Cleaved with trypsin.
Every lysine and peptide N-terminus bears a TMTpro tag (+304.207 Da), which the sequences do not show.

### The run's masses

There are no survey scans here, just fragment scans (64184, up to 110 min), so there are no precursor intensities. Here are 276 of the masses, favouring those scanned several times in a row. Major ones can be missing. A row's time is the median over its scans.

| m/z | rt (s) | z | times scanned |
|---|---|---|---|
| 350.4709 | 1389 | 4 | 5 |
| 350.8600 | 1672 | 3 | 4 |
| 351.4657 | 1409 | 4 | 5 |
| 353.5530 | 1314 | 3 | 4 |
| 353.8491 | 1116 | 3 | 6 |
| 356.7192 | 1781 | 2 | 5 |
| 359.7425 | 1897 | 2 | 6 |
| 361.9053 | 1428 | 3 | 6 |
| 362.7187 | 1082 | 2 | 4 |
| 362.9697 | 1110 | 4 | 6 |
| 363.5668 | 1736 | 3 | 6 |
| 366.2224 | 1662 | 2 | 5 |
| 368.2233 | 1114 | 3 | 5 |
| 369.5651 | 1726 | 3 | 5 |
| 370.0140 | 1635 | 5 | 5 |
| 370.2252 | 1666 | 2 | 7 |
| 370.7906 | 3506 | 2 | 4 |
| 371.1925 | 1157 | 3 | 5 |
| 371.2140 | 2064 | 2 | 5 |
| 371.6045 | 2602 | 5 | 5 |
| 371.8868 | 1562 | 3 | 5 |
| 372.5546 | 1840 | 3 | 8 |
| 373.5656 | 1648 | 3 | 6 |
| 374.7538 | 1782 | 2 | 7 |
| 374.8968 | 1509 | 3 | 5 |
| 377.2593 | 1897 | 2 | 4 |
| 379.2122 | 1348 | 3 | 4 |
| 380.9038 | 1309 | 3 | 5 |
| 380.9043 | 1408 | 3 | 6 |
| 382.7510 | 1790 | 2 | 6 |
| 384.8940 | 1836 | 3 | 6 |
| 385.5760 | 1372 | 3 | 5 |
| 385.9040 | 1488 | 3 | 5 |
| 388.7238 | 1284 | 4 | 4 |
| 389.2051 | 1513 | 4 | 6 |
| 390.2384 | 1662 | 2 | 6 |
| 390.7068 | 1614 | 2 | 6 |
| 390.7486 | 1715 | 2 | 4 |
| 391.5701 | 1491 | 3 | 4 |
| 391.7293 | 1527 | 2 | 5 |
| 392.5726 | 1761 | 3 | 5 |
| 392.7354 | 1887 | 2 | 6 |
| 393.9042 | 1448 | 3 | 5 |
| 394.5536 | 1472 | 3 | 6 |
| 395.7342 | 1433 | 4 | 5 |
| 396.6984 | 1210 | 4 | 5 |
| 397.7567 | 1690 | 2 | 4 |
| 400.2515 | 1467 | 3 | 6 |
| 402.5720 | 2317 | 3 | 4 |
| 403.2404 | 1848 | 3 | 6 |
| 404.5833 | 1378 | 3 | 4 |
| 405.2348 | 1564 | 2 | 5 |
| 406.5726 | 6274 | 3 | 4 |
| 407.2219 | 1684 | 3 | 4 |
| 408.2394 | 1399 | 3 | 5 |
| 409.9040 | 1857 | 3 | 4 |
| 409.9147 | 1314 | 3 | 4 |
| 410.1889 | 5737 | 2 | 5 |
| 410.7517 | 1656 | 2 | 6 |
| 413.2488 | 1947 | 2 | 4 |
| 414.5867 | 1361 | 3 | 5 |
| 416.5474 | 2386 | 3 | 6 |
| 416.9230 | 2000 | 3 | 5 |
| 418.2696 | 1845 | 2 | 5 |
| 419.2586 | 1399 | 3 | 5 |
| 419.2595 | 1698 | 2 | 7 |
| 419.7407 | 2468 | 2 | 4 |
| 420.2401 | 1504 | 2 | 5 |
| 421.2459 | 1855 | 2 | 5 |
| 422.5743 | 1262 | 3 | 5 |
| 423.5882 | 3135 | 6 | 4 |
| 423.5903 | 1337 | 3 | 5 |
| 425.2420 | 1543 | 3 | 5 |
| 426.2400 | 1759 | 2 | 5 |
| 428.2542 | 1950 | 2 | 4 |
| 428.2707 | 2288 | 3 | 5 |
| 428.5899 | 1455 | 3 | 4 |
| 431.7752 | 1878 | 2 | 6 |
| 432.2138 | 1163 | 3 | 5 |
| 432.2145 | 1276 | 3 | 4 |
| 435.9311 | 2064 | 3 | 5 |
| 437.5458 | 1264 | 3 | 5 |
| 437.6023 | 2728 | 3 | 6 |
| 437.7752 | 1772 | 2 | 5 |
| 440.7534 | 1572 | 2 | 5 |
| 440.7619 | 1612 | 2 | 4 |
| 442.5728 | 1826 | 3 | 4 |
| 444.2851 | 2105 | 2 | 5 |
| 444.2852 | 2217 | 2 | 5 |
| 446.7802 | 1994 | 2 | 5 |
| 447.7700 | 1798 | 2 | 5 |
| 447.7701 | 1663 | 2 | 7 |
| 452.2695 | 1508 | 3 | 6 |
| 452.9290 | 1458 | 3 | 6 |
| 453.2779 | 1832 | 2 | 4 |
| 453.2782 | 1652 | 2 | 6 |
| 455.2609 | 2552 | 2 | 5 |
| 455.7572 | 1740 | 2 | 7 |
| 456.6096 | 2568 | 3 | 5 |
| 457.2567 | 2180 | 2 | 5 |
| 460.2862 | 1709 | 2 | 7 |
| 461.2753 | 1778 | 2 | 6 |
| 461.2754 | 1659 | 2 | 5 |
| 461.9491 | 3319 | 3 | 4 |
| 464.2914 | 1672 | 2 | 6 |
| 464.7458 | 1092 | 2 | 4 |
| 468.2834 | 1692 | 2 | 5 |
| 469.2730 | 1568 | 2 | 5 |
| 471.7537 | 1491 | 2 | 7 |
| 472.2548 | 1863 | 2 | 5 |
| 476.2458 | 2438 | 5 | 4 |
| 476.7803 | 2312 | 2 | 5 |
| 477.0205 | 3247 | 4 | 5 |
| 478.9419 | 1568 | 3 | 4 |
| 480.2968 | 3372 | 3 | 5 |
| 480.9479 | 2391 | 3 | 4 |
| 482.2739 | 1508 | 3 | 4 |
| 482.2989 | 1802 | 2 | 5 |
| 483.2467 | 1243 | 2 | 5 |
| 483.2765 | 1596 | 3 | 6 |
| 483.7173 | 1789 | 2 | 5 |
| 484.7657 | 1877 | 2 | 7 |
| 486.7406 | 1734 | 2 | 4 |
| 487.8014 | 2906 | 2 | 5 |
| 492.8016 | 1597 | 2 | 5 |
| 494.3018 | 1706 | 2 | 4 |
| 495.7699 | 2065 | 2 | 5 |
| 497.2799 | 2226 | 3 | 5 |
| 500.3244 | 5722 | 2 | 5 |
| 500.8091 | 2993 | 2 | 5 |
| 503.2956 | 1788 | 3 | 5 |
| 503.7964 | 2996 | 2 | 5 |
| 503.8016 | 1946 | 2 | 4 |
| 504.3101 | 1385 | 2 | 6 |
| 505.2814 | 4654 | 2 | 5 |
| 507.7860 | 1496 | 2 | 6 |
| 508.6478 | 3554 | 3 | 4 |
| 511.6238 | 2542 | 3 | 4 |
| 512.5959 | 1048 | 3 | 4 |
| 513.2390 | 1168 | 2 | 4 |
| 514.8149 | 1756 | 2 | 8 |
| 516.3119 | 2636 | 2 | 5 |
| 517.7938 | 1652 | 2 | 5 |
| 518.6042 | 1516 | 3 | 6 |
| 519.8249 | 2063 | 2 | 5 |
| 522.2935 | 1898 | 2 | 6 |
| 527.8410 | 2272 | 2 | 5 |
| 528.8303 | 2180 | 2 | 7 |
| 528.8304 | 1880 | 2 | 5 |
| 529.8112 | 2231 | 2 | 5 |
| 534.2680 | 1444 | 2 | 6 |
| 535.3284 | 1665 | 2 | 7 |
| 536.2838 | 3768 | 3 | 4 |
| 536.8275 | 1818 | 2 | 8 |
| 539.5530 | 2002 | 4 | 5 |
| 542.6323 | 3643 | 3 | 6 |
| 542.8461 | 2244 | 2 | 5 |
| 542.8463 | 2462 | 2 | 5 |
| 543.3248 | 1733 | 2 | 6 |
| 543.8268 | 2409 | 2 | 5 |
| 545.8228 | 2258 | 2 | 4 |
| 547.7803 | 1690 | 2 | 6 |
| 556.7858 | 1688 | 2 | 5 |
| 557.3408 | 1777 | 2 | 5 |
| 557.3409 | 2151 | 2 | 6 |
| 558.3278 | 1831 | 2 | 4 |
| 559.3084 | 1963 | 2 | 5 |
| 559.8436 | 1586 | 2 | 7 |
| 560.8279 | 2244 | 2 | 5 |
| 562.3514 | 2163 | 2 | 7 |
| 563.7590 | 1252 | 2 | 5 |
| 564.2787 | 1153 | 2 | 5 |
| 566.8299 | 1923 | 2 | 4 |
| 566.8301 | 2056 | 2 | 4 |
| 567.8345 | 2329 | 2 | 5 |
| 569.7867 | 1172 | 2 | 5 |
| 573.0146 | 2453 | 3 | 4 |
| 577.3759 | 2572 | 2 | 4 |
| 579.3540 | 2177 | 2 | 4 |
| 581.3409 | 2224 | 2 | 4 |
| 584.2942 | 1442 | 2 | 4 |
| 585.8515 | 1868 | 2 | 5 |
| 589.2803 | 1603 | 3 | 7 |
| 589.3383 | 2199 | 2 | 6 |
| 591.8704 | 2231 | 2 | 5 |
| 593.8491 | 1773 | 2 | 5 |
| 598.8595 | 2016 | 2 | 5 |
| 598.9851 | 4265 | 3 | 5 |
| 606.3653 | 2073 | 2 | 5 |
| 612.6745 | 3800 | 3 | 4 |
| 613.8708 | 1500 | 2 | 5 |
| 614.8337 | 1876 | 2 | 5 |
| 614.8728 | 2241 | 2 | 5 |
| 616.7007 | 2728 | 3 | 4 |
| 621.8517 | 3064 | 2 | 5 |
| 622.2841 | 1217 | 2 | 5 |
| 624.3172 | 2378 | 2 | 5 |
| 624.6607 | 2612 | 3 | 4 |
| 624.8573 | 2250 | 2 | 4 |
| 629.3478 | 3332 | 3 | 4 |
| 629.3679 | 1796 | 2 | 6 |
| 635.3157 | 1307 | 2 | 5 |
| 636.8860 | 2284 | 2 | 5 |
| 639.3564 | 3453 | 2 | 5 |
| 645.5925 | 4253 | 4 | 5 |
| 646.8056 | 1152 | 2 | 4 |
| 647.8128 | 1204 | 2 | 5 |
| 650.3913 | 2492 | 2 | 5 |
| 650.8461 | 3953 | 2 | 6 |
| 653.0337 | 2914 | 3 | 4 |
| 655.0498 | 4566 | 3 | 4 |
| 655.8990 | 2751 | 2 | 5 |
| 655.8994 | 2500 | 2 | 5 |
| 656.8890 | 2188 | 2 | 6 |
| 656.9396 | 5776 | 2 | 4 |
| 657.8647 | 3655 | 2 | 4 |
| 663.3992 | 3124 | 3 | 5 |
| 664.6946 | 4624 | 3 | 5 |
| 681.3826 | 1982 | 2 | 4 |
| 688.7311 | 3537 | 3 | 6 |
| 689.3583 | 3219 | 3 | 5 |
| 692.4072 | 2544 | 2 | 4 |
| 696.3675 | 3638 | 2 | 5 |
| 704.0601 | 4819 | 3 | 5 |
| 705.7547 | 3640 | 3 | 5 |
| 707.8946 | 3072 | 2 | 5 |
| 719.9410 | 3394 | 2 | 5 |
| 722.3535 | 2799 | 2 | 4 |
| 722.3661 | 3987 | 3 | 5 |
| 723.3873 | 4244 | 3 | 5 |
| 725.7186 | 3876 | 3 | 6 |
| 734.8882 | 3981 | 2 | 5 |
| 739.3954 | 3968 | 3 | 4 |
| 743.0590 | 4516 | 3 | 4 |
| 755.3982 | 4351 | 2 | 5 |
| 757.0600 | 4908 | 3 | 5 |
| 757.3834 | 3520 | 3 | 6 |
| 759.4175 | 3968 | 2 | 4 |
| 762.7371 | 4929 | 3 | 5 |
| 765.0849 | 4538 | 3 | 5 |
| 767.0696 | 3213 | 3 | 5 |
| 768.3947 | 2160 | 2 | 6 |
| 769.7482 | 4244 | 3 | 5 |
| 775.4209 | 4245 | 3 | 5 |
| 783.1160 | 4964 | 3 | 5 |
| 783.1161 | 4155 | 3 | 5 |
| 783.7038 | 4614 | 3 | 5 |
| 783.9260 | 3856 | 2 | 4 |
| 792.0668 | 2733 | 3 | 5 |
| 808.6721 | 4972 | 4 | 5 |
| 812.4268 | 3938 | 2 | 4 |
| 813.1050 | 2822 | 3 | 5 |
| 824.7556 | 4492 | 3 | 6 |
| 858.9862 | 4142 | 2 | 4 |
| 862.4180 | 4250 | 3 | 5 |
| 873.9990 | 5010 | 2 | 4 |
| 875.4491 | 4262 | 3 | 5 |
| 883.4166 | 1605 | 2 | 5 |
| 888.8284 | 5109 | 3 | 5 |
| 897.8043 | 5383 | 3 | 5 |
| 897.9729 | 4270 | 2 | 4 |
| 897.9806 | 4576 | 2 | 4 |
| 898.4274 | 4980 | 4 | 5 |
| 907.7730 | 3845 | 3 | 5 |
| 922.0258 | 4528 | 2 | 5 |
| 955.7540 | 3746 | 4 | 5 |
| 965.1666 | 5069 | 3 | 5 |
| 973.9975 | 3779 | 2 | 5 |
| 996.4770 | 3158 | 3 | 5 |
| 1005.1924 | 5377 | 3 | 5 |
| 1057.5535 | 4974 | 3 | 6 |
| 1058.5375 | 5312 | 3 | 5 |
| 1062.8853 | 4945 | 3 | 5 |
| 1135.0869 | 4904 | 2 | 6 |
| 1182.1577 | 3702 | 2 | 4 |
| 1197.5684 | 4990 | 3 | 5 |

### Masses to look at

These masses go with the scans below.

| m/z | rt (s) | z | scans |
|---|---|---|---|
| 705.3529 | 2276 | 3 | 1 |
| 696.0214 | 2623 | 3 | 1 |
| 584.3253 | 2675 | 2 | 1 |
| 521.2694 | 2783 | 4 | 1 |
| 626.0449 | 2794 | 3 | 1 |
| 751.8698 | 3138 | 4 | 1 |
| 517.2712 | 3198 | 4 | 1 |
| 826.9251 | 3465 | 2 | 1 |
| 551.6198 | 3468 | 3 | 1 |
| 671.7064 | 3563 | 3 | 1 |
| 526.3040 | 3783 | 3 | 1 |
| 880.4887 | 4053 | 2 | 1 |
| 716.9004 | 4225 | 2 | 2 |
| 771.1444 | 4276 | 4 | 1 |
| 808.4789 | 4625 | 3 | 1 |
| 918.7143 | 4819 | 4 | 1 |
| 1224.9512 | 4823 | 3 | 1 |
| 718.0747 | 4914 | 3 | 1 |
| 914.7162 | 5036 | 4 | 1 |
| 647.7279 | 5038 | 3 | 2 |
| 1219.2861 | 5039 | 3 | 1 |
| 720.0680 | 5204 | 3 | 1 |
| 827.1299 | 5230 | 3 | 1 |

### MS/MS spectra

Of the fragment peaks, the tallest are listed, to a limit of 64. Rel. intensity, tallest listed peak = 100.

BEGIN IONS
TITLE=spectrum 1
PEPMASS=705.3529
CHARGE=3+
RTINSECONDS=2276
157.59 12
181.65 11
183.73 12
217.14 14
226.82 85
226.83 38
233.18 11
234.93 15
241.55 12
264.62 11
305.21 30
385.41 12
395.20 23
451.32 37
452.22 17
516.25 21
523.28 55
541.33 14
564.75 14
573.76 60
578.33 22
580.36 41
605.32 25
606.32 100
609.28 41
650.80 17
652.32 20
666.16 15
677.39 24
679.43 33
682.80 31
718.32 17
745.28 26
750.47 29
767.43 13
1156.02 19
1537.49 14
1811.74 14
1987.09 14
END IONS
Matched peaks: intact tag = 305.21 | b3 2+ = 395.20 | y1 = 451.32 | b4 2+ = 452.22 | b5 2+ = 516.25 | b1 = 523.28 | b6-H2O 2+ = 564.75 | b6 2+ = 573.76 | y2 = 580.36 | y8 2+ = 606.32 | b7 2+ = 609.28 | b2 = 652.32 | y3 = 679.43 | b8 2+ = 682.80 | b9 2+ = 718.32 | y4 = 750.47
Proposed sequence: W[Dioxidation]EHNQDAM[Oxidation]AVEK (confidence 90%)

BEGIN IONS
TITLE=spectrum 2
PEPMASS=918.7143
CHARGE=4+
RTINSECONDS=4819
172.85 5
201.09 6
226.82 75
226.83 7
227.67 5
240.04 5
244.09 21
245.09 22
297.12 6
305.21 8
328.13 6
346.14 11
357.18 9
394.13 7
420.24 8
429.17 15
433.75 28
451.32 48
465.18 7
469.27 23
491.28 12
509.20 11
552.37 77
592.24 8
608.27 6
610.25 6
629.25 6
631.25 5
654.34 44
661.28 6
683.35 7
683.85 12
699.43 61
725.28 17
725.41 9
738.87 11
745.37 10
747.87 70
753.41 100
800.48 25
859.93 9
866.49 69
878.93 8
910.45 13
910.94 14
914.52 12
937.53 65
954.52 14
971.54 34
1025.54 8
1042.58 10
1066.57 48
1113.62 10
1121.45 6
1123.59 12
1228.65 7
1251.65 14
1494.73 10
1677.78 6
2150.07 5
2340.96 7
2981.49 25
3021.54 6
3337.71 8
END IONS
Matched peaks: int. AE = 201.09 | int. NE = 244.09 | int. PM[Oxidation] = 245.09 | intact tag = 305.21 | int. PM[Oxidation]T-H2O = 328.13 | int. PM[Oxidation]T = 346.14 | int. NEL = 357.18 | b1 = 420.24 | int. EGQN = 429.17 | y1 = 451.32 | b2 = 491.28 | int. PM[Oxidation]TY = 509.20 | y2 = 552.37 | int. PM[Oxidation]TYT = 610.25 | b3 = 654.34 | y3 = 699.43 | int. PM[Oxidation]TYTD = 725.28 | a4 = 725.41 | b4 = 753.41 | y4 = 800.48 | b5 = 866.49 | y14-NH3 2+ = 910.94 | y5 = 914.52 | b6 = 937.53 | y6-NH3 = 954.52 | y6 = 971.54 | y7 = 1042.58 | b7 = 1066.57 | y8 = 1113.62 | b8 = 1123.59 | y9 = 1228.65 | b9 = 1251.65 | b11 = 1494.73
Proposed sequence: DAYVLAEGQNELQVPM[Oxidation]TYTDAAGNTFTK (confidence 99%)

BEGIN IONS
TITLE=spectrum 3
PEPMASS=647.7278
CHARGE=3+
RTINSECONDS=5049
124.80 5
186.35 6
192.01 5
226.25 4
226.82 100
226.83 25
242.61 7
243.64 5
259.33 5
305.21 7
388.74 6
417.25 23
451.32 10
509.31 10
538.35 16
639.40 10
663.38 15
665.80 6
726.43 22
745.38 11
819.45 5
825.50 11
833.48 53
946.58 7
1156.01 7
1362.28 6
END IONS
Matched peaks: intact tag = 305.21 | y1 = 451.32 | y2 = 538.35 | y3 = 639.40 | b4 = 663.38 | y4 = 726.43 | y5 = 825.50 | b6 = 833.48
Proposed sequence: VMAGLGIAVVSTSK (confidence 99%)

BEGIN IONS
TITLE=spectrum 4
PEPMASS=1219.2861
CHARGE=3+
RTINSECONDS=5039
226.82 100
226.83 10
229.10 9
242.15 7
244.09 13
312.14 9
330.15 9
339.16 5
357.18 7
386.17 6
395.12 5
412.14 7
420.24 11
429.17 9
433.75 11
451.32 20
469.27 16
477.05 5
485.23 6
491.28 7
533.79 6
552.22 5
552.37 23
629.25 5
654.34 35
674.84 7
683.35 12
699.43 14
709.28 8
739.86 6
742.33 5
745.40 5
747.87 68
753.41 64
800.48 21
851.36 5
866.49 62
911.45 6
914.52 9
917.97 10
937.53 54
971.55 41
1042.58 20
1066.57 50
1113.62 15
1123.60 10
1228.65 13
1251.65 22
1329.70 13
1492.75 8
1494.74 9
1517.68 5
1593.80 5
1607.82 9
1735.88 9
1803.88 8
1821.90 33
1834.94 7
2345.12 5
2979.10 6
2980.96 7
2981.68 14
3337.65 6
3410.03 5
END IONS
Relative to scan 2, the neutral mass is about 15.99 Da lighter. Shared peaks include scan 2's y2, y3, y4, y5, y6, y7, y8 and y9.
Matched peaks: int. PM = 229.10 | int. LQ = 242.15 | int. NE = 244.09 | int. PMT-H2O = 312.14 | int. PMT = 330.15 | int. NEL-H2O = 339.16 | int. NEL = 357.18 | int. AEGQ = 386.17 | b1 = 420.24 | int. EGQN = 429.17 | y1 = 451.32 | int. QNEL = 485.23 | b2 = 491.28 | y2 = 552.37 | b3 = 654.34 | y3 = 699.43 | int. PMTYTD = 709.28 | b4 = 753.41 | y4 = 800.48 | b5 = 866.49 | y14 2+ = 911.45 | y5 = 914.52 | b6 = 937.53 | y6 = 971.55 | y7 = 1042.58 | b7 = 1066.57 | y8 = 1113.62 | b8 = 1123.60 | y9 = 1228.65 | b9 = 1251.65 | y10 = 1329.70 | y11 = 1492.75 | b11 = 1494.74 | y12 = 1593.80 | b12 = 1607.82 | b13 = 1735.88 | y14-H2O = 1803.88 | y14 = 1821.90 | b14 = 1834.94
Proposed sequence: DAYVLAEGQNELQVPMTYTDAAGNTFTK (confidence 99%)

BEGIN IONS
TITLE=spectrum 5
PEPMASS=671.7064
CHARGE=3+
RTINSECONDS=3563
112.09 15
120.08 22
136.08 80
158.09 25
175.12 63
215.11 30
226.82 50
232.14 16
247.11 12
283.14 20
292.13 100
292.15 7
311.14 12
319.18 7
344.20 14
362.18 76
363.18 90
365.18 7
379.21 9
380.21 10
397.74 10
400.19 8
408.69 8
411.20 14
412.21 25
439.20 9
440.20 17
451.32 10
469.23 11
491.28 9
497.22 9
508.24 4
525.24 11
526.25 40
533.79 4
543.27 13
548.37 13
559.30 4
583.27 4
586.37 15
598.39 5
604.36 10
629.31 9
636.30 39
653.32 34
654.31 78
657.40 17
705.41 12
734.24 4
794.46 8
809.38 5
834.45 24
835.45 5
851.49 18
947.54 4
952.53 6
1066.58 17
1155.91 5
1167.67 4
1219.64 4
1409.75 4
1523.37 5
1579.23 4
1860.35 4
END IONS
Matched peaks: R-NH3 immonium = 112.09 | y1-NH3 = 158.09 | y1 = 175.12 | y7 2+ = 397.74 | b2 = 491.28 | y10 2+ = 533.79 | y5 = 586.37 | b3 = 604.36 | y6 = 657.40 | b4 = 705.41 | y7 = 794.46 | b5 = 834.45 | y8 = 851.49 | b6 = 947.54 | y9 = 952.53 | y10 = 1066.58 | b9 = 1219.64 | y13 = 1409.75
Proposed sequence: GEITEINTGHAGQLLR (confidence 99%)

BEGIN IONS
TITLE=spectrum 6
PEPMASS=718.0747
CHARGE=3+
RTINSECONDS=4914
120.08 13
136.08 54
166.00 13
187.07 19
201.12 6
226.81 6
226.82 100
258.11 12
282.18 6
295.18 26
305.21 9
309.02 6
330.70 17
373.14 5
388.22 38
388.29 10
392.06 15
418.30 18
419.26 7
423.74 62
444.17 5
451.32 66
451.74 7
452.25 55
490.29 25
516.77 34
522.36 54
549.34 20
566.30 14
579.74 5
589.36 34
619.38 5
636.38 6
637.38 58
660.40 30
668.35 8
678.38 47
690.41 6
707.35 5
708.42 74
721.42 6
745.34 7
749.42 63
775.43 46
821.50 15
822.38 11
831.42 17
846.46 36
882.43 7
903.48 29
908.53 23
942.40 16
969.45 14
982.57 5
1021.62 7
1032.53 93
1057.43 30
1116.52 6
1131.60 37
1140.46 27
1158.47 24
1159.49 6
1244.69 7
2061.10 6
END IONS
Matched peaks: int. AD = 187.07 | int. IS = 201.12 | int. ADA = 258.11 | intact tag = 305.21 | int. DAGE = 373.14 | b1 = 419.26 | y1 = 451.32 | b2 = 490.29 | y2 = 522.36 | b3 = 589.36 | y3 = 637.38 | b4 = 660.40 | y4-H2O = 690.41 | y4 = 708.42 | b5 = 775.43 | y5 = 821.50 | b6 = 846.46 | b7 = 903.48 | y6 = 908.53 | y7 = 1021.62 | b8 = 1032.53 | b9 = 1131.60 | b10 = 1244.69
Proposed sequence: NAVADAGEVISLADAK (confidence 99%)

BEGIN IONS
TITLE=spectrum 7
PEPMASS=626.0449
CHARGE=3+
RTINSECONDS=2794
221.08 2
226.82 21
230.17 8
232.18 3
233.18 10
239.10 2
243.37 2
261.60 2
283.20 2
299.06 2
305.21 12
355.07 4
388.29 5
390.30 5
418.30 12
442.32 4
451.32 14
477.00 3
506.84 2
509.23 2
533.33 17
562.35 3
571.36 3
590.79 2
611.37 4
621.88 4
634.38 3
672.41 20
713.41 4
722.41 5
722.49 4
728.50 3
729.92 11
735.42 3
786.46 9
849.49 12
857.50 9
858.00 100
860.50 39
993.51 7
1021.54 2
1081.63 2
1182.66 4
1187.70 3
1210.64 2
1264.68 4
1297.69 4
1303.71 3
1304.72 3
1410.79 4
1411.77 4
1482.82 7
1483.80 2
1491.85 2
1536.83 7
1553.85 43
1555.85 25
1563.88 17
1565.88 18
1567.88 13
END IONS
Matched peaks: intact tag = 305.21 | a1 = 390.30 | b1 = 418.30 | y2 2+ = 442.32 | y1 = 451.32 | y3 2+ = 506.84 | b2 = 533.33 | y4-H2O 2+ = 562.35 | y4 2+ = 571.36 | y5 2+ = 621.88 | b3 = 634.38 | y6 2+ = 672.41 | b7 2+ = 713.41 | y7 2+ = 729.92 | b4 = 735.42 | b6 = 993.51
Proposed sequence: IDTTEEKK (confidence 99%)

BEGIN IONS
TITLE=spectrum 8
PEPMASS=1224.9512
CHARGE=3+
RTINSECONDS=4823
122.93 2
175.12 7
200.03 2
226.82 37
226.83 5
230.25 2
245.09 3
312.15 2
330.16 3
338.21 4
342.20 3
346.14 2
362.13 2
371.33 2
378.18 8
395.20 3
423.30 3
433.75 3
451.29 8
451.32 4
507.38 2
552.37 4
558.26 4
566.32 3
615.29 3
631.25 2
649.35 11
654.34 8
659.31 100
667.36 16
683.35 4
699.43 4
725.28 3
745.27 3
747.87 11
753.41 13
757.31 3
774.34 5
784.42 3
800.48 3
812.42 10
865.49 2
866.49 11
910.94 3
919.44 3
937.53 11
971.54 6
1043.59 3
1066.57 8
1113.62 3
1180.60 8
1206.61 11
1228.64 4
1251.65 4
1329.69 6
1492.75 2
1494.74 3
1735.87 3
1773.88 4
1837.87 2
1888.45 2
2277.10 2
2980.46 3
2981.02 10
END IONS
Matched peaks: int. PM[Oxidation]T = 346.14 | y1 = 451.32 | y2 = 552.37 | b3 = 654.34 | y3 = 699.43 | int. PM[Oxidation]TYTD = 725.28 | b4 = 753.41 | y4 = 800.48 | b5 = 866.49 | y14-NH3 2+ = 910.94 | y14 2+ = 919.44 | b6 = 937.53 | y6 = 971.54 | b7 = 1066.57 | y8 = 1113.62 | y9 = 1228.64 | b9 = 1251.65 | y10 = 1329.69 | y11 = 1492.75 | b11 = 1494.74 | b13 = 1735.87 | y14 = 1837.87
Proposed sequence: DAYVLAEGQNELQVPM[Oxidation]TYTDAAGNTFTK as its M+1 isotope (confidence 90%); else DAYVLAEGQNELQVP[Oxidation]MTYTDAAGNTFTK as its M+1 isotope (confidence 5%)

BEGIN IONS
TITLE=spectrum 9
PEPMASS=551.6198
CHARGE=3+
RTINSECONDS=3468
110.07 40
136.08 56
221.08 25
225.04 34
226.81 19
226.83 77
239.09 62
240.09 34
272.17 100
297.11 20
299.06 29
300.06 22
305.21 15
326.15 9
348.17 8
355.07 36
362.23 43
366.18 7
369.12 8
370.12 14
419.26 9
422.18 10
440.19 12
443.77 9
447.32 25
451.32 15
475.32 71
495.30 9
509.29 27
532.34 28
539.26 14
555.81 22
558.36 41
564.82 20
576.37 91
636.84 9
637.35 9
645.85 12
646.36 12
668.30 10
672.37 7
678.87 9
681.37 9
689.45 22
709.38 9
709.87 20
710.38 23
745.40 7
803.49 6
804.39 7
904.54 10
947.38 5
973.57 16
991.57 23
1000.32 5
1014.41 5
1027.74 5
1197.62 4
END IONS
Matched peaks: H immonium = 110.07 | Y immonium = 136.08 | y2 = 297.11 | intact tag = 305.21 | int. TSH = 326.15 | int. HVE-H2O = 348.17 | b1 = 362.23 | int. HVE = 366.18 | int. NTSH = 440.19 | a2 = 447.32 | b2 = 475.32 | b8-H2O 2+ = 555.81 | b3-H2O = 558.36 | b8 2+ = 564.82 | b3 = 576.37 | b10 2+ = 678.87 | b4 = 689.45 | b5 = 803.49 | b6 = 904.54 | y8-NH3 = 947.38 | b7-H2O = 973.57 | b7 = 991.57
Proposed sequence: GITINTSHVEYD (confidence 99%)

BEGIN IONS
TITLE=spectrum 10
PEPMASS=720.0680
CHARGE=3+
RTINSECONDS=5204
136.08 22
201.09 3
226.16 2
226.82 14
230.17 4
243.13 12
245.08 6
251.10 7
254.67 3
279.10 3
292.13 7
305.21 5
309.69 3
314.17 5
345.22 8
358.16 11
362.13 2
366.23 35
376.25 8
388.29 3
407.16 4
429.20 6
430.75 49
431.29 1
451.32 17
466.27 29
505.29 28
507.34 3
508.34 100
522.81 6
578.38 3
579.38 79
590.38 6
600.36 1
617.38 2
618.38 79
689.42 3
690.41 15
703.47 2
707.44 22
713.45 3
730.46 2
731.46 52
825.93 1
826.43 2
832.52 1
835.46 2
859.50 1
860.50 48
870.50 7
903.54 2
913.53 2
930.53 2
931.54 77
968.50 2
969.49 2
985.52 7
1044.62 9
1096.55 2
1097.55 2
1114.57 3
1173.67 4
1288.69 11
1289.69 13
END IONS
Matched peaks: Y immonium = 136.08 | int. EA = 201.09 | y1 2+ = 226.16 | int. EI = 243.13 | int. ED = 245.08 | int. DY-CO = 251.10 | y2 2+ = 254.67 | int. DY = 279.10 | int. YQ = 292.13 | intact tag = 305.21 | int. IEA = 314.17 | int. IED = 358.16 | b1 = 376.25 | int. DYQ = 407.16 | int. AIED = 429.20 | y1 = 451.32 | b2 = 505.29 | y2 = 508.34 | y3 = 579.38 | a3 = 590.38 | b3-H2O = 600.36 | b3 = 618.38 | y4-H2O = 689.42 | y4-NH3 = 690.41 | a4 = 703.47 | y4 = 707.44 | b4-H2O = 713.45 | b4 = 731.46 | b5 = 860.50 | y5 = 870.50 | a6 = 903.54 | b6-H2O = 913.53 | b6 = 931.54 | y6-NH3 = 968.50 | y6 = 985.52 | b7 = 1044.62 | y7-H2O = 1096.55 | y7-H2O 13C = 1097.55 | y7 = 1114.57 | b8 = 1173.67 | b9 = 1288.69 | b9 13C = 1289.69
Proposed sequence: AEIIEAIEDYQAGK (confidence 99%)

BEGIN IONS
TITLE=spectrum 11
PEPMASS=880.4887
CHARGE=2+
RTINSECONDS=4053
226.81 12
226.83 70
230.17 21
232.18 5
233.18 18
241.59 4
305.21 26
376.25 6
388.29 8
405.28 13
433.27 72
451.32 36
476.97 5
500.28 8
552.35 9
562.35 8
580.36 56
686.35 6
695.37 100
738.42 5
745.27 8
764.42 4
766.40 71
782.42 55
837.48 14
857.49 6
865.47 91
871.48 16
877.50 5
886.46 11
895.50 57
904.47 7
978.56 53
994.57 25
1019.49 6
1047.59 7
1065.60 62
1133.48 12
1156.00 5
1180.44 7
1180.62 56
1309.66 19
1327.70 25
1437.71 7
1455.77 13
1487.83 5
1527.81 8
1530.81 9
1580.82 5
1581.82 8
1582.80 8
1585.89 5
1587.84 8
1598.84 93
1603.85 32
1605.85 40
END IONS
Matched peaks: intact tag = 305.21 | a1 = 405.28 | b1 = 433.27 | y1 = 451.32 | a2 = 552.35 | y2-H2O = 562.35 | y2 = 580.36 | b3 = 695.37 | b4 = 766.40 | y4 = 782.42 | a5 = 837.48 | b5 = 865.47 | parent-H2O 2+ = 871.48 | y5-H2O = 877.50 | y5 = 895.50 | b6 = 978.56 | y6 = 994.57 | b8 = 1180.62 | b9 = 1309.66 | y9 = 1327.70
Proposed sequence: QFDAVLSDEK (confidence 99%)

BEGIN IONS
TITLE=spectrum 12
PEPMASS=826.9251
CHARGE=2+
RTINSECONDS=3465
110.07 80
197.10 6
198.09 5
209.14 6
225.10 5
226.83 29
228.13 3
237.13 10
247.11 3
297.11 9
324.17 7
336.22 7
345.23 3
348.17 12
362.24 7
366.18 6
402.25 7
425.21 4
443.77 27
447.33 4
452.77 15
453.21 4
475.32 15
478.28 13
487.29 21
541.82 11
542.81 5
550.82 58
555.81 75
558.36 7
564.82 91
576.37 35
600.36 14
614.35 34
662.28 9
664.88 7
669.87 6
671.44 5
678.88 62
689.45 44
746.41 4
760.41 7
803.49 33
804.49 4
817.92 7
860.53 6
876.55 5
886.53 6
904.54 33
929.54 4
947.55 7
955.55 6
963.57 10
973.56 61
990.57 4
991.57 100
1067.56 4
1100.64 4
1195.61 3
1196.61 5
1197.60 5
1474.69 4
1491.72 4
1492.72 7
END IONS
Same neutral mass as scan 9, in a different charge state and at about the same time. Recurring here: that scan's b3, b4, b5, b6, b7, b8 2+, b10 2+ and y2.
Matched peaks: H immonium = 110.07 | int. SH-CO = 197.10 | int. HV-CO = 209.14 | int. SH = 225.10 | int. IN = 228.13 | int. HV = 237.13 | y2 = 297.11 | int. SHV = 324.17 | int. HVE-H2O = 348.17 | b1 = 362.24 | int. HVE = 366.18 | int. TSHV = 425.21 | a2 = 447.33 | int. SHVE = 453.21 | b2 = 475.32 | b8-H2O 2+ = 555.81 | b3-H2O = 558.36 | b8 2+ = 564.82 | b3 = 576.37 | b9 2+ = 614.35 | y5 = 662.28 | b10-H2O 2+ = 669.87 | b4-H2O = 671.44 | b10 2+ = 678.88 | b4 = 689.45 | b11 2+ = 760.41 | b5 = 803.49 | parent-H2O 2+ = 817.92 | a6 = 876.55 | b6-H2O = 886.53 | b6 = 904.54 | b7-H2O = 973.56 | b7 = 991.57
Proposed sequence: GITINTSHVEYD (confidence 99%)

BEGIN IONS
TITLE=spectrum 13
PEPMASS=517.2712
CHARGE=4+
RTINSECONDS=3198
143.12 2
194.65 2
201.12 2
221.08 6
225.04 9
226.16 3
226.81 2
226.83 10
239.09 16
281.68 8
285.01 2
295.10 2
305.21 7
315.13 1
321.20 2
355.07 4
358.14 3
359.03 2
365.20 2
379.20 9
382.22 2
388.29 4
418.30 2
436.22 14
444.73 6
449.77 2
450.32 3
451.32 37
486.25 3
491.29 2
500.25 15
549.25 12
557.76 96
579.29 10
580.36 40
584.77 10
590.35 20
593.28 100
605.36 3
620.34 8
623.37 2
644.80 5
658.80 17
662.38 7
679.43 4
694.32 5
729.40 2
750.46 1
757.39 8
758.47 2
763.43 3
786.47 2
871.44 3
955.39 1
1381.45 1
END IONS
Against scan 1, the neutral mass is about 47.98 Da lighter. Shared peaks include scan 1's y1, y2, y3 and y4. Moved by the same mass, divided by the ion's charge: scan 1's b8 2+ to 658.80, b9 2+ to 694.32.
Matched peaks: y1 2+ = 226.16 | y2-H2O 2+ = 281.68 | intact tag = 305.21 | int. NQD = 358.14 | b3 2+ = 379.20 | b4 2+ = 436.22 | y1 = 451.32 | b1 = 491.29 | b5 2+ = 500.25 | b6-NH3 2+ = 549.25 | b6 2+ = 557.76 | y2 = 580.36 | b7-NH3 2+ = 584.77 | b7 2+ = 593.28 | b2 = 620.34 | b8 2+ = 658.80 | y3 = 679.43 | b9 2+ = 694.32 | a3 = 729.40 | y4 = 750.46 | b3 = 757.39 | b4 = 871.44
Proposed sequence: WEHNQDAMAVEK (confidence 99%)

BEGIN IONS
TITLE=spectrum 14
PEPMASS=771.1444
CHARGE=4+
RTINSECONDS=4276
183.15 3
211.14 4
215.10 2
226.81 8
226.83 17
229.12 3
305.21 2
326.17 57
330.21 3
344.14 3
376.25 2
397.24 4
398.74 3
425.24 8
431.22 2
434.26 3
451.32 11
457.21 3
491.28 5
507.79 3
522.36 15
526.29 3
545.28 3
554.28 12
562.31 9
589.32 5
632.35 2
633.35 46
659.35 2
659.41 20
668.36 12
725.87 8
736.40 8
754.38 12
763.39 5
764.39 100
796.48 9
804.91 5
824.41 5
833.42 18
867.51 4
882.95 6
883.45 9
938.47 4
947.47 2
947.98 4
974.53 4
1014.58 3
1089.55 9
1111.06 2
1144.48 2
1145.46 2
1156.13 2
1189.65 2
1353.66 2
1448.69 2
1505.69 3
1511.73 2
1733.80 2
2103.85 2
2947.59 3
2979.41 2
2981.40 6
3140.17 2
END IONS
Matched peaks: int. PL-CO = 183.15 | int. PL = 211.14 | int. DV = 215.10 | int. LD = 229.12 | intact tag = 305.21 | int. PLD = 326.17 | y3 2+ = 330.21 | int. DVE = 344.14 | b1 = 376.25 | y4 2+ = 398.74 | int. PLDV = 425.24 | y5 2+ = 434.26 | y1 = 451.32 | int. MPLD = 457.21 | b2 = 491.28 | y6 2+ = 507.79 | y2 = 522.36 | int. PLDVE = 554.28 | b3 = 562.31 | y7 2+ = 589.32 | b4 = 633.35 | y9-H2O 2+ = 659.35 | y3 = 659.41 | y9 2+ = 668.36 | y10 2+ = 725.87 | a5 = 736.40 | y11 2+ = 754.38 | b5 = 764.39 | y4 = 796.48 | y12 2+ = 804.91 | y13-H2O 2+ = 824.41 | y13 2+ = 833.42 | y5 = 867.51 | y14 2+ = 882.95 | y14 2+ 13C = 883.45 | y15-H2O 2+ = 938.47 | y15 2+ = 947.47 | y15 2+ 13C = 947.98 | b7 = 974.53 | y6 = 1014.58 | b8 = 1089.55 | y18 2+ = 1111.06 | y23 2+ = 1353.66
Proposed sequence: ADAAMPLDVEVGTGN[Deamidated]GTYFAHHAK (confidence 99%)

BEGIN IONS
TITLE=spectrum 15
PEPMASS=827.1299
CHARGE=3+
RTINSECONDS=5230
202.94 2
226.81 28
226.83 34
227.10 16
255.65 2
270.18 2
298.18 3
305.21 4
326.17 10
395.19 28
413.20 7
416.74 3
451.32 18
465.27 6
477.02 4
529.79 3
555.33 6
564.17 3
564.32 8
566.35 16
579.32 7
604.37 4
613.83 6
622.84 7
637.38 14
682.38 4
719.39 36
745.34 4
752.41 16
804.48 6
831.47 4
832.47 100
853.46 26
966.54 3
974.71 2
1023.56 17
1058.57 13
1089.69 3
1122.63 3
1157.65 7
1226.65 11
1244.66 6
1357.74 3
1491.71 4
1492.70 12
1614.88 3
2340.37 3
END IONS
Matched peaks: int. PE = 227.10 | int. LVG = 270.18 | intact tag = 305.21 | int. DIP = 326.17 | int. PEVS = 413.20 | y1 = 451.32 | y2 = 566.35 | b3 = 604.37 | y3 = 637.38 | b4 = 719.39 | y4 = 752.41 | a5 = 804.48 | b5 = 832.47 | y5 = 853.46 | y6 = 966.54 | y7 = 1023.56 | b7 = 1058.57 | y8 = 1122.63 | b8 = 1157.65 | b9-H2O = 1226.65 | b9 = 1244.66
Proposed sequence: EGLDIPEVSLVGITDADK (confidence 99%)

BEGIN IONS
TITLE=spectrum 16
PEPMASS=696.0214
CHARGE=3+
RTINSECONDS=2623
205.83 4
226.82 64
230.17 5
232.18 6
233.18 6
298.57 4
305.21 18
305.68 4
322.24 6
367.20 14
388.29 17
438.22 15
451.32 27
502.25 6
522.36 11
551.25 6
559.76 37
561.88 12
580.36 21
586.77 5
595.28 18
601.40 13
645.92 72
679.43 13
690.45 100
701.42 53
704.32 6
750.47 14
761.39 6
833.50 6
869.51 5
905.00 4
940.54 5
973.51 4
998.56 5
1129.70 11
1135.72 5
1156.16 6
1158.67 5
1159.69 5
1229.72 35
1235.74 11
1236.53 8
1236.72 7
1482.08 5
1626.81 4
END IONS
Against scan 13, the neutral mass is about 19.99 Da heavier. Shared peaks include that scan's y1, y2, y3 and y4. Moved by the same mass, divided by the ion's charge: scan 13's b9 2+ to 704.32.
Matched peaks: intact tag = 305.21 | b4 2+ = 438.22 | y1 = 451.32 | b5 2+ = 502.25 | b6-NH3 2+ = 551.25 | b6 2+ = 559.76 | y2 = 580.36 | b7-NH3 2+ = 586.77 | b7 2+ = 595.28 | y3 = 679.43 | b9 2+ = 704.32 | y4 = 750.47 | b3 = 761.39 | y5-CH4SO = 833.50
Proposed sequence: W[Trp->Kynurenin]EHNQDAM[Oxidation]AVEK (confidence 85%)

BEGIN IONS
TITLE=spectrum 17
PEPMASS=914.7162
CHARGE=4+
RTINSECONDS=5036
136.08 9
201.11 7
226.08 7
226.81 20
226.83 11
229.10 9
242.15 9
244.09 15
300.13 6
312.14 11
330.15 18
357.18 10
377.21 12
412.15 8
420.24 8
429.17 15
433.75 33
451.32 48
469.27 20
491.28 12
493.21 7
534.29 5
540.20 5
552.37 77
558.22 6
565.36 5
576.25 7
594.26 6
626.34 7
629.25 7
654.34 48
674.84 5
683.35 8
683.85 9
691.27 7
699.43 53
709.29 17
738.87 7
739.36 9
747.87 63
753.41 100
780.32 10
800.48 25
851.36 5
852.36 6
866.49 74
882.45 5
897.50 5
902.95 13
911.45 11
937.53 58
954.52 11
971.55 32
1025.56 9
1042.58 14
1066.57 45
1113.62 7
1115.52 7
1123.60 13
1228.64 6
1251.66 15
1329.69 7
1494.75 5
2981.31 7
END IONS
Same neutral mass as scan 4, in a different charge state and at about the same time. Shared peaks include that scan's y3, y4, y6, y7, y8, y9, y10 and y14 2+.
Matched peaks: Y immonium = 136.08 | int. PM-CO = 201.11 | int. NE-H2O = 226.08 | int. PM = 229.10 | int. LQ = 242.15 | int. NE = 244.09 | int. GQN = 300.13 | int. PMT-H2O = 312.14 | int. PMT = 330.15 | int. NEL = 357.18 | b1 = 420.24 | int. EGQN = 429.17 | y1 = 451.32 | b2 = 491.28 | int. PMTY = 493.21 | y2 = 552.37 | int. PMTYT = 594.26 | a3 = 626.34 | b3 = 654.34 | y3 = 699.43 | int. PMTYTD = 709.29 | b4 = 753.41 | y4 = 800.48 | b5 = 866.49 | y5-NH3 = 897.50 | y14-NH3 2+ = 902.95 | y14 2+ = 911.45 | b6 = 937.53 | y6-NH3 = 954.52 | y6 = 971.55 | y7-NH3 = 1025.56 | y7 = 1042.58 | b7 = 1066.57 | y8 = 1113.62 | b8 = 1123.60 | y9 = 1228.64 | b9 = 1251.66 | y10 = 1329.69 | b11 = 1494.75
Proposed sequence: DAYVLAEGQNELQVPMTYTDAAGNTFTK (confidence 99%)

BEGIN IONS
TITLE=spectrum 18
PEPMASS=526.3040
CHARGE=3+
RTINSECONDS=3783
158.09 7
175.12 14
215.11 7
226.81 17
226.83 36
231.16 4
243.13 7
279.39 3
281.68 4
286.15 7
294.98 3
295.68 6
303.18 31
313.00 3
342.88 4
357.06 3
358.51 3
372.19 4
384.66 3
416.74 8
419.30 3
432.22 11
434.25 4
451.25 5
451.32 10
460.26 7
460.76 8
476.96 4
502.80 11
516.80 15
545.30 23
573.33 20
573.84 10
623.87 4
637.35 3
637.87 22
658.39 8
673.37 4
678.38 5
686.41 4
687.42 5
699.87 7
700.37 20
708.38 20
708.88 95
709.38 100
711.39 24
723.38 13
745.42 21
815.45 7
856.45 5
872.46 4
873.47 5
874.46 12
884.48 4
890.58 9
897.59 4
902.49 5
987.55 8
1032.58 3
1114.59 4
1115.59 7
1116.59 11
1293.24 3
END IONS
Matched peaks: y1-NH3 = 158.09 | y1 = 175.12 | y2-NH3 = 215.11 | b1 2+ = 231.16 | y3-NH3 = 286.15 | b2 2+ = 295.68 | y3 = 303.18 | b4 2+ = 416.74 | y4 = 432.22 | b5-H2O 2+ = 451.25 | b5 2+ = 460.26 | b6 2+ = 516.80 | y5 = 545.30 | b8 2+ = 637.87 | y6 = 658.39 | b3-NH3 = 686.41 | y7 = 745.42 | b4-NH3 = 815.45 | y8-H2O = 856.45 | y8 = 874.46 | b5-NH3 = 902.49 | y9 = 987.55 | y10 = 1116.59
Proposed sequence: REIESIIEAGR (confidence 99%)

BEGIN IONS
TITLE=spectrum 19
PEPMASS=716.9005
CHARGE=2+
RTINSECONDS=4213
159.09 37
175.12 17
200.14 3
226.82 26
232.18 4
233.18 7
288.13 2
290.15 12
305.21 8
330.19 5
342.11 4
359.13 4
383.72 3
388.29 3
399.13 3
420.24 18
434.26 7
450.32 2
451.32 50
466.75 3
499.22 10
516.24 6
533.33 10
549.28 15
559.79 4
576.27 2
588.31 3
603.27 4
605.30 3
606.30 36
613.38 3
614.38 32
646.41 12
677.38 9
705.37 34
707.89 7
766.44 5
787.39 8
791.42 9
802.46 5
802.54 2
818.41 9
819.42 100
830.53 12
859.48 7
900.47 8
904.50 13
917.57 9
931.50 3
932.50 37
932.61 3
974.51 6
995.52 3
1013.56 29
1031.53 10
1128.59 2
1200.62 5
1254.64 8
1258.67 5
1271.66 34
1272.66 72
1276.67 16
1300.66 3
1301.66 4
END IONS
Matched peaks: y1 = 175.12 | y2 = 290.15 | intact tag = 305.21 | b1 = 420.24 | y4-NH3 = 499.22 | y4 = 516.24 | b2 = 533.33 | y5 = 603.27 | b3 = 646.41 | parent-H2O 2+ = 707.89 | y7 = 787.39 | b5 = 830.53 | y8 = 900.47 | b6 = 917.57 | y9 = 1013.56 | b9 = 1258.67
Proposed sequence: DLLALSPEDR (confidence 99%)
Likely also present: EDGVNIWGDGSTYK [z=3] - y1 = 451.32 | b2 = 549.28 | b3 = 606.30 | y2 = 614.38 | b4 = 705.37 | y4 = 802.46 | b5 = 819.42 | y5 = 859.48 | b6 = 932.50 | y6 = 974.51 | y7 = 1031.53

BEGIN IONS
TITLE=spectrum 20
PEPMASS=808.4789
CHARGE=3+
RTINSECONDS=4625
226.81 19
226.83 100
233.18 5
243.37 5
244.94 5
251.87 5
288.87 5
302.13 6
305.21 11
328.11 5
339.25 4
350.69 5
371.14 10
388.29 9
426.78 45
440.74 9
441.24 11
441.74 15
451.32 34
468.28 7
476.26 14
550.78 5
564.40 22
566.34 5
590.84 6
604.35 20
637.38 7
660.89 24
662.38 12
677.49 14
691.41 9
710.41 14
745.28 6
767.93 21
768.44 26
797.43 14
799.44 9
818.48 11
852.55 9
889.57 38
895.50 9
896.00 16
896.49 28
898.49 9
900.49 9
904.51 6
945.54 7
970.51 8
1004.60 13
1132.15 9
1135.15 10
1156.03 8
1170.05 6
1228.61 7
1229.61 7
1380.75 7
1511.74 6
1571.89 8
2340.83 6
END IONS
Matched peaks: intact tag = 305.21 | int. DPD = 328.11 | y3 2+ = 339.25 | b2 2+ = 426.78 | y1 = 451.32 | y2 = 564.40 | b5 2+ = 604.35 | b6 2+ = 660.89 | y3 = 677.49 | b8 2+ = 767.93 | b8 2+ 13C = 768.44 | b2 = 852.55 | y5 = 889.57 | y6 = 1004.60 | y11 = 1571.89
Proposed sequence: KDPEELVDPDILK (confidence 99%)

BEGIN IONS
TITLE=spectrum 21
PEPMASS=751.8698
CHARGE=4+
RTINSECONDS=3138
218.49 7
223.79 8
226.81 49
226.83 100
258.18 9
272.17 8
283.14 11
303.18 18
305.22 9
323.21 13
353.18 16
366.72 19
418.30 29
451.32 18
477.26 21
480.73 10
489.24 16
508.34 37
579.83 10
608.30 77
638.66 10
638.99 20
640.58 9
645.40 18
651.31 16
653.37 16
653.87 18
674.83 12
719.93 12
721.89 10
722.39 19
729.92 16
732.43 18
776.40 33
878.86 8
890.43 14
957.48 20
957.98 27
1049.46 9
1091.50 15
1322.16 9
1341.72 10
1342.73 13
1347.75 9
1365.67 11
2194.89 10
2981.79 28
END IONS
Matched peaks: int. PAN = 283.14 | intact tag = 305.22 | y3 2+ = 323.21 | y4 2+ = 366.72 | y1 = 451.32 | b2 = 477.26 | y2 = 508.34 | y8 2+ = 579.83 | b3 = 608.30 | y14 3+ = 638.66 | y14 3+ 13C = 638.99 | y3 = 645.40 | y9 2+ = 653.37 | y9 2+ 13C = 653.87 | y10 2+ = 721.89 | y4 = 732.43 | b5 = 776.40 | b6 = 890.43 | y14 2+ = 957.48 | y14 2+ 13C = 957.98 | b8 = 1091.50
Proposed sequence: GDMPANSNPDQMHFAQQVSHGK (confidence 99%)

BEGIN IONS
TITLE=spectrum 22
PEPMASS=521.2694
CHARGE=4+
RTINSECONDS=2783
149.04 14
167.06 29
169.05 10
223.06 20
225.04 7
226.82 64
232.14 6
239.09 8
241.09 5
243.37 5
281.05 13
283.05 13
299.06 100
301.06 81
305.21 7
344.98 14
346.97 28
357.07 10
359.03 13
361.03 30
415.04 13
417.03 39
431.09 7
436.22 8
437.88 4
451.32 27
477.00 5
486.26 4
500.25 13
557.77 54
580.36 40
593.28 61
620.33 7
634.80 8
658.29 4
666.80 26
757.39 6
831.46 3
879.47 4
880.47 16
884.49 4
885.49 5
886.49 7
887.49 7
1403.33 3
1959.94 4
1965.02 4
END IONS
Relative to scan 16, the neutral mass is about 3.99 Da lighter. Shared peaks include scan 16's y1 and y2. Moved by the same mass, divided by the ion's charge: scan 16's b3 to 757.39, b4 2+ to 436.22, b5 2+ to 500.25, b6 2+ to 557.77, b7 2+ to 593.28.
Matched peaks: intact tag = 305.21 | b4 2+ = 436.22 | y1 = 451.32 | b5 2+ = 500.25 | b6 2+ = 557.77 | y2 = 580.36 | b7 2+ = 593.28 | b2 = 620.33 | b8-NH3 2+ = 658.29 | b8 2+ = 666.80 | b3 = 757.39
Proposed sequence: WEHNQDAM[Oxidation]AVEK (confidence 99%)

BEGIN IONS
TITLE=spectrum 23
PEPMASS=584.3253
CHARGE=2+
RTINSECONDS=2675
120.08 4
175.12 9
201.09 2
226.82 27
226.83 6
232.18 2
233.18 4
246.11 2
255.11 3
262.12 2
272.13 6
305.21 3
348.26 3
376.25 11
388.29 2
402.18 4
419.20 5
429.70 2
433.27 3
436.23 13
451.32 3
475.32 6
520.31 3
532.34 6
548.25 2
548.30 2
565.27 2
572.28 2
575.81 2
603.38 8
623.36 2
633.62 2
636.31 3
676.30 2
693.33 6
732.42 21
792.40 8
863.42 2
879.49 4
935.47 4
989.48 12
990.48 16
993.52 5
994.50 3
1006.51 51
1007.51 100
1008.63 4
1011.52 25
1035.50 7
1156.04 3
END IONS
Matched peaks: F immonium = 120.08 | y1 = 175.12 | y2-NH3 = 272.13 | intact tag = 305.21 | a1 = 348.26 | b1 = 376.25 | y3-NH3 = 419.20 | y3 = 436.23 | b2 = 475.32 | b3 = 532.34 | y4-NH3 = 548.25 | y4 = 565.27 | parent-NH3 2+ = 575.81 | b4 = 603.38 | y5 = 636.31 | y6-NH3 = 676.30 | y6 = 693.33 | b5 = 732.42 | y7 = 792.40 | b6 = 879.49
Proposed sequence: AVGAEFNR (confidence 99%)

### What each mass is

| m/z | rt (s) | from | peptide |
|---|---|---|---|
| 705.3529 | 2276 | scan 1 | W[Dioxidation]EHNQDAM[Oxidation]AVEK |
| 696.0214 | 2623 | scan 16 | W[Trp->Kynurenin]EHNQDAM[Oxidation]AVEK |
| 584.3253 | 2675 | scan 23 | AVGAEFNR |
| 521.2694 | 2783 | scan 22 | WEHNQDAM[Oxidation]AVEK |
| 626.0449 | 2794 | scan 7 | IDTTEEKK |
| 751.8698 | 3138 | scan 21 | GDMPANSNPDQMHFAQQVSHGK |
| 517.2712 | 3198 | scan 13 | WEHNQDAMAVEK |
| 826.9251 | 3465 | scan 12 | GITINTSHVEYD |
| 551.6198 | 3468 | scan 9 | GITINTSHVEYD |
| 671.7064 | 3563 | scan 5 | GEITEINTGHAGQLLR |
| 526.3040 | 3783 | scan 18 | REIESIIEAGR |
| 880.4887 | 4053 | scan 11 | QFDAVLSDEK |
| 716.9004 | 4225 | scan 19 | DLLALSPEDR |
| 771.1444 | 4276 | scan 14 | ADAAMPLDVEVGTGN[Deamidated]GTYFAHHAK |
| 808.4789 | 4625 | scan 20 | KDPEELVDPDILK |
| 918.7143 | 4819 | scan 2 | DAYVLAEGQNELQVPM[Oxidation]TYTDAAGNTFTK |
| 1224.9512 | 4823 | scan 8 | DAYVLAEGQNELQVPM[Oxidation]TYTDAAGNTFTK as its M+1 isotope (site uncertain) |
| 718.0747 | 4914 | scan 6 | NAVADAGEVISLADAK |
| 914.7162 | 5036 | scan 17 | DAYVLAEGQNELQVPMTYTDAAGNTFTK |
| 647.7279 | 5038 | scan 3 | VMAGLGIAVVSTSK |
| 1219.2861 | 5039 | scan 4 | DAYVLAEGQNELQVPMTYTDAAGNTFTK |
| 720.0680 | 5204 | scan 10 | AEIIEAIEDYQAGK |
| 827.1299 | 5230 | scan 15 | EGLDIPEVSLVGITDADK |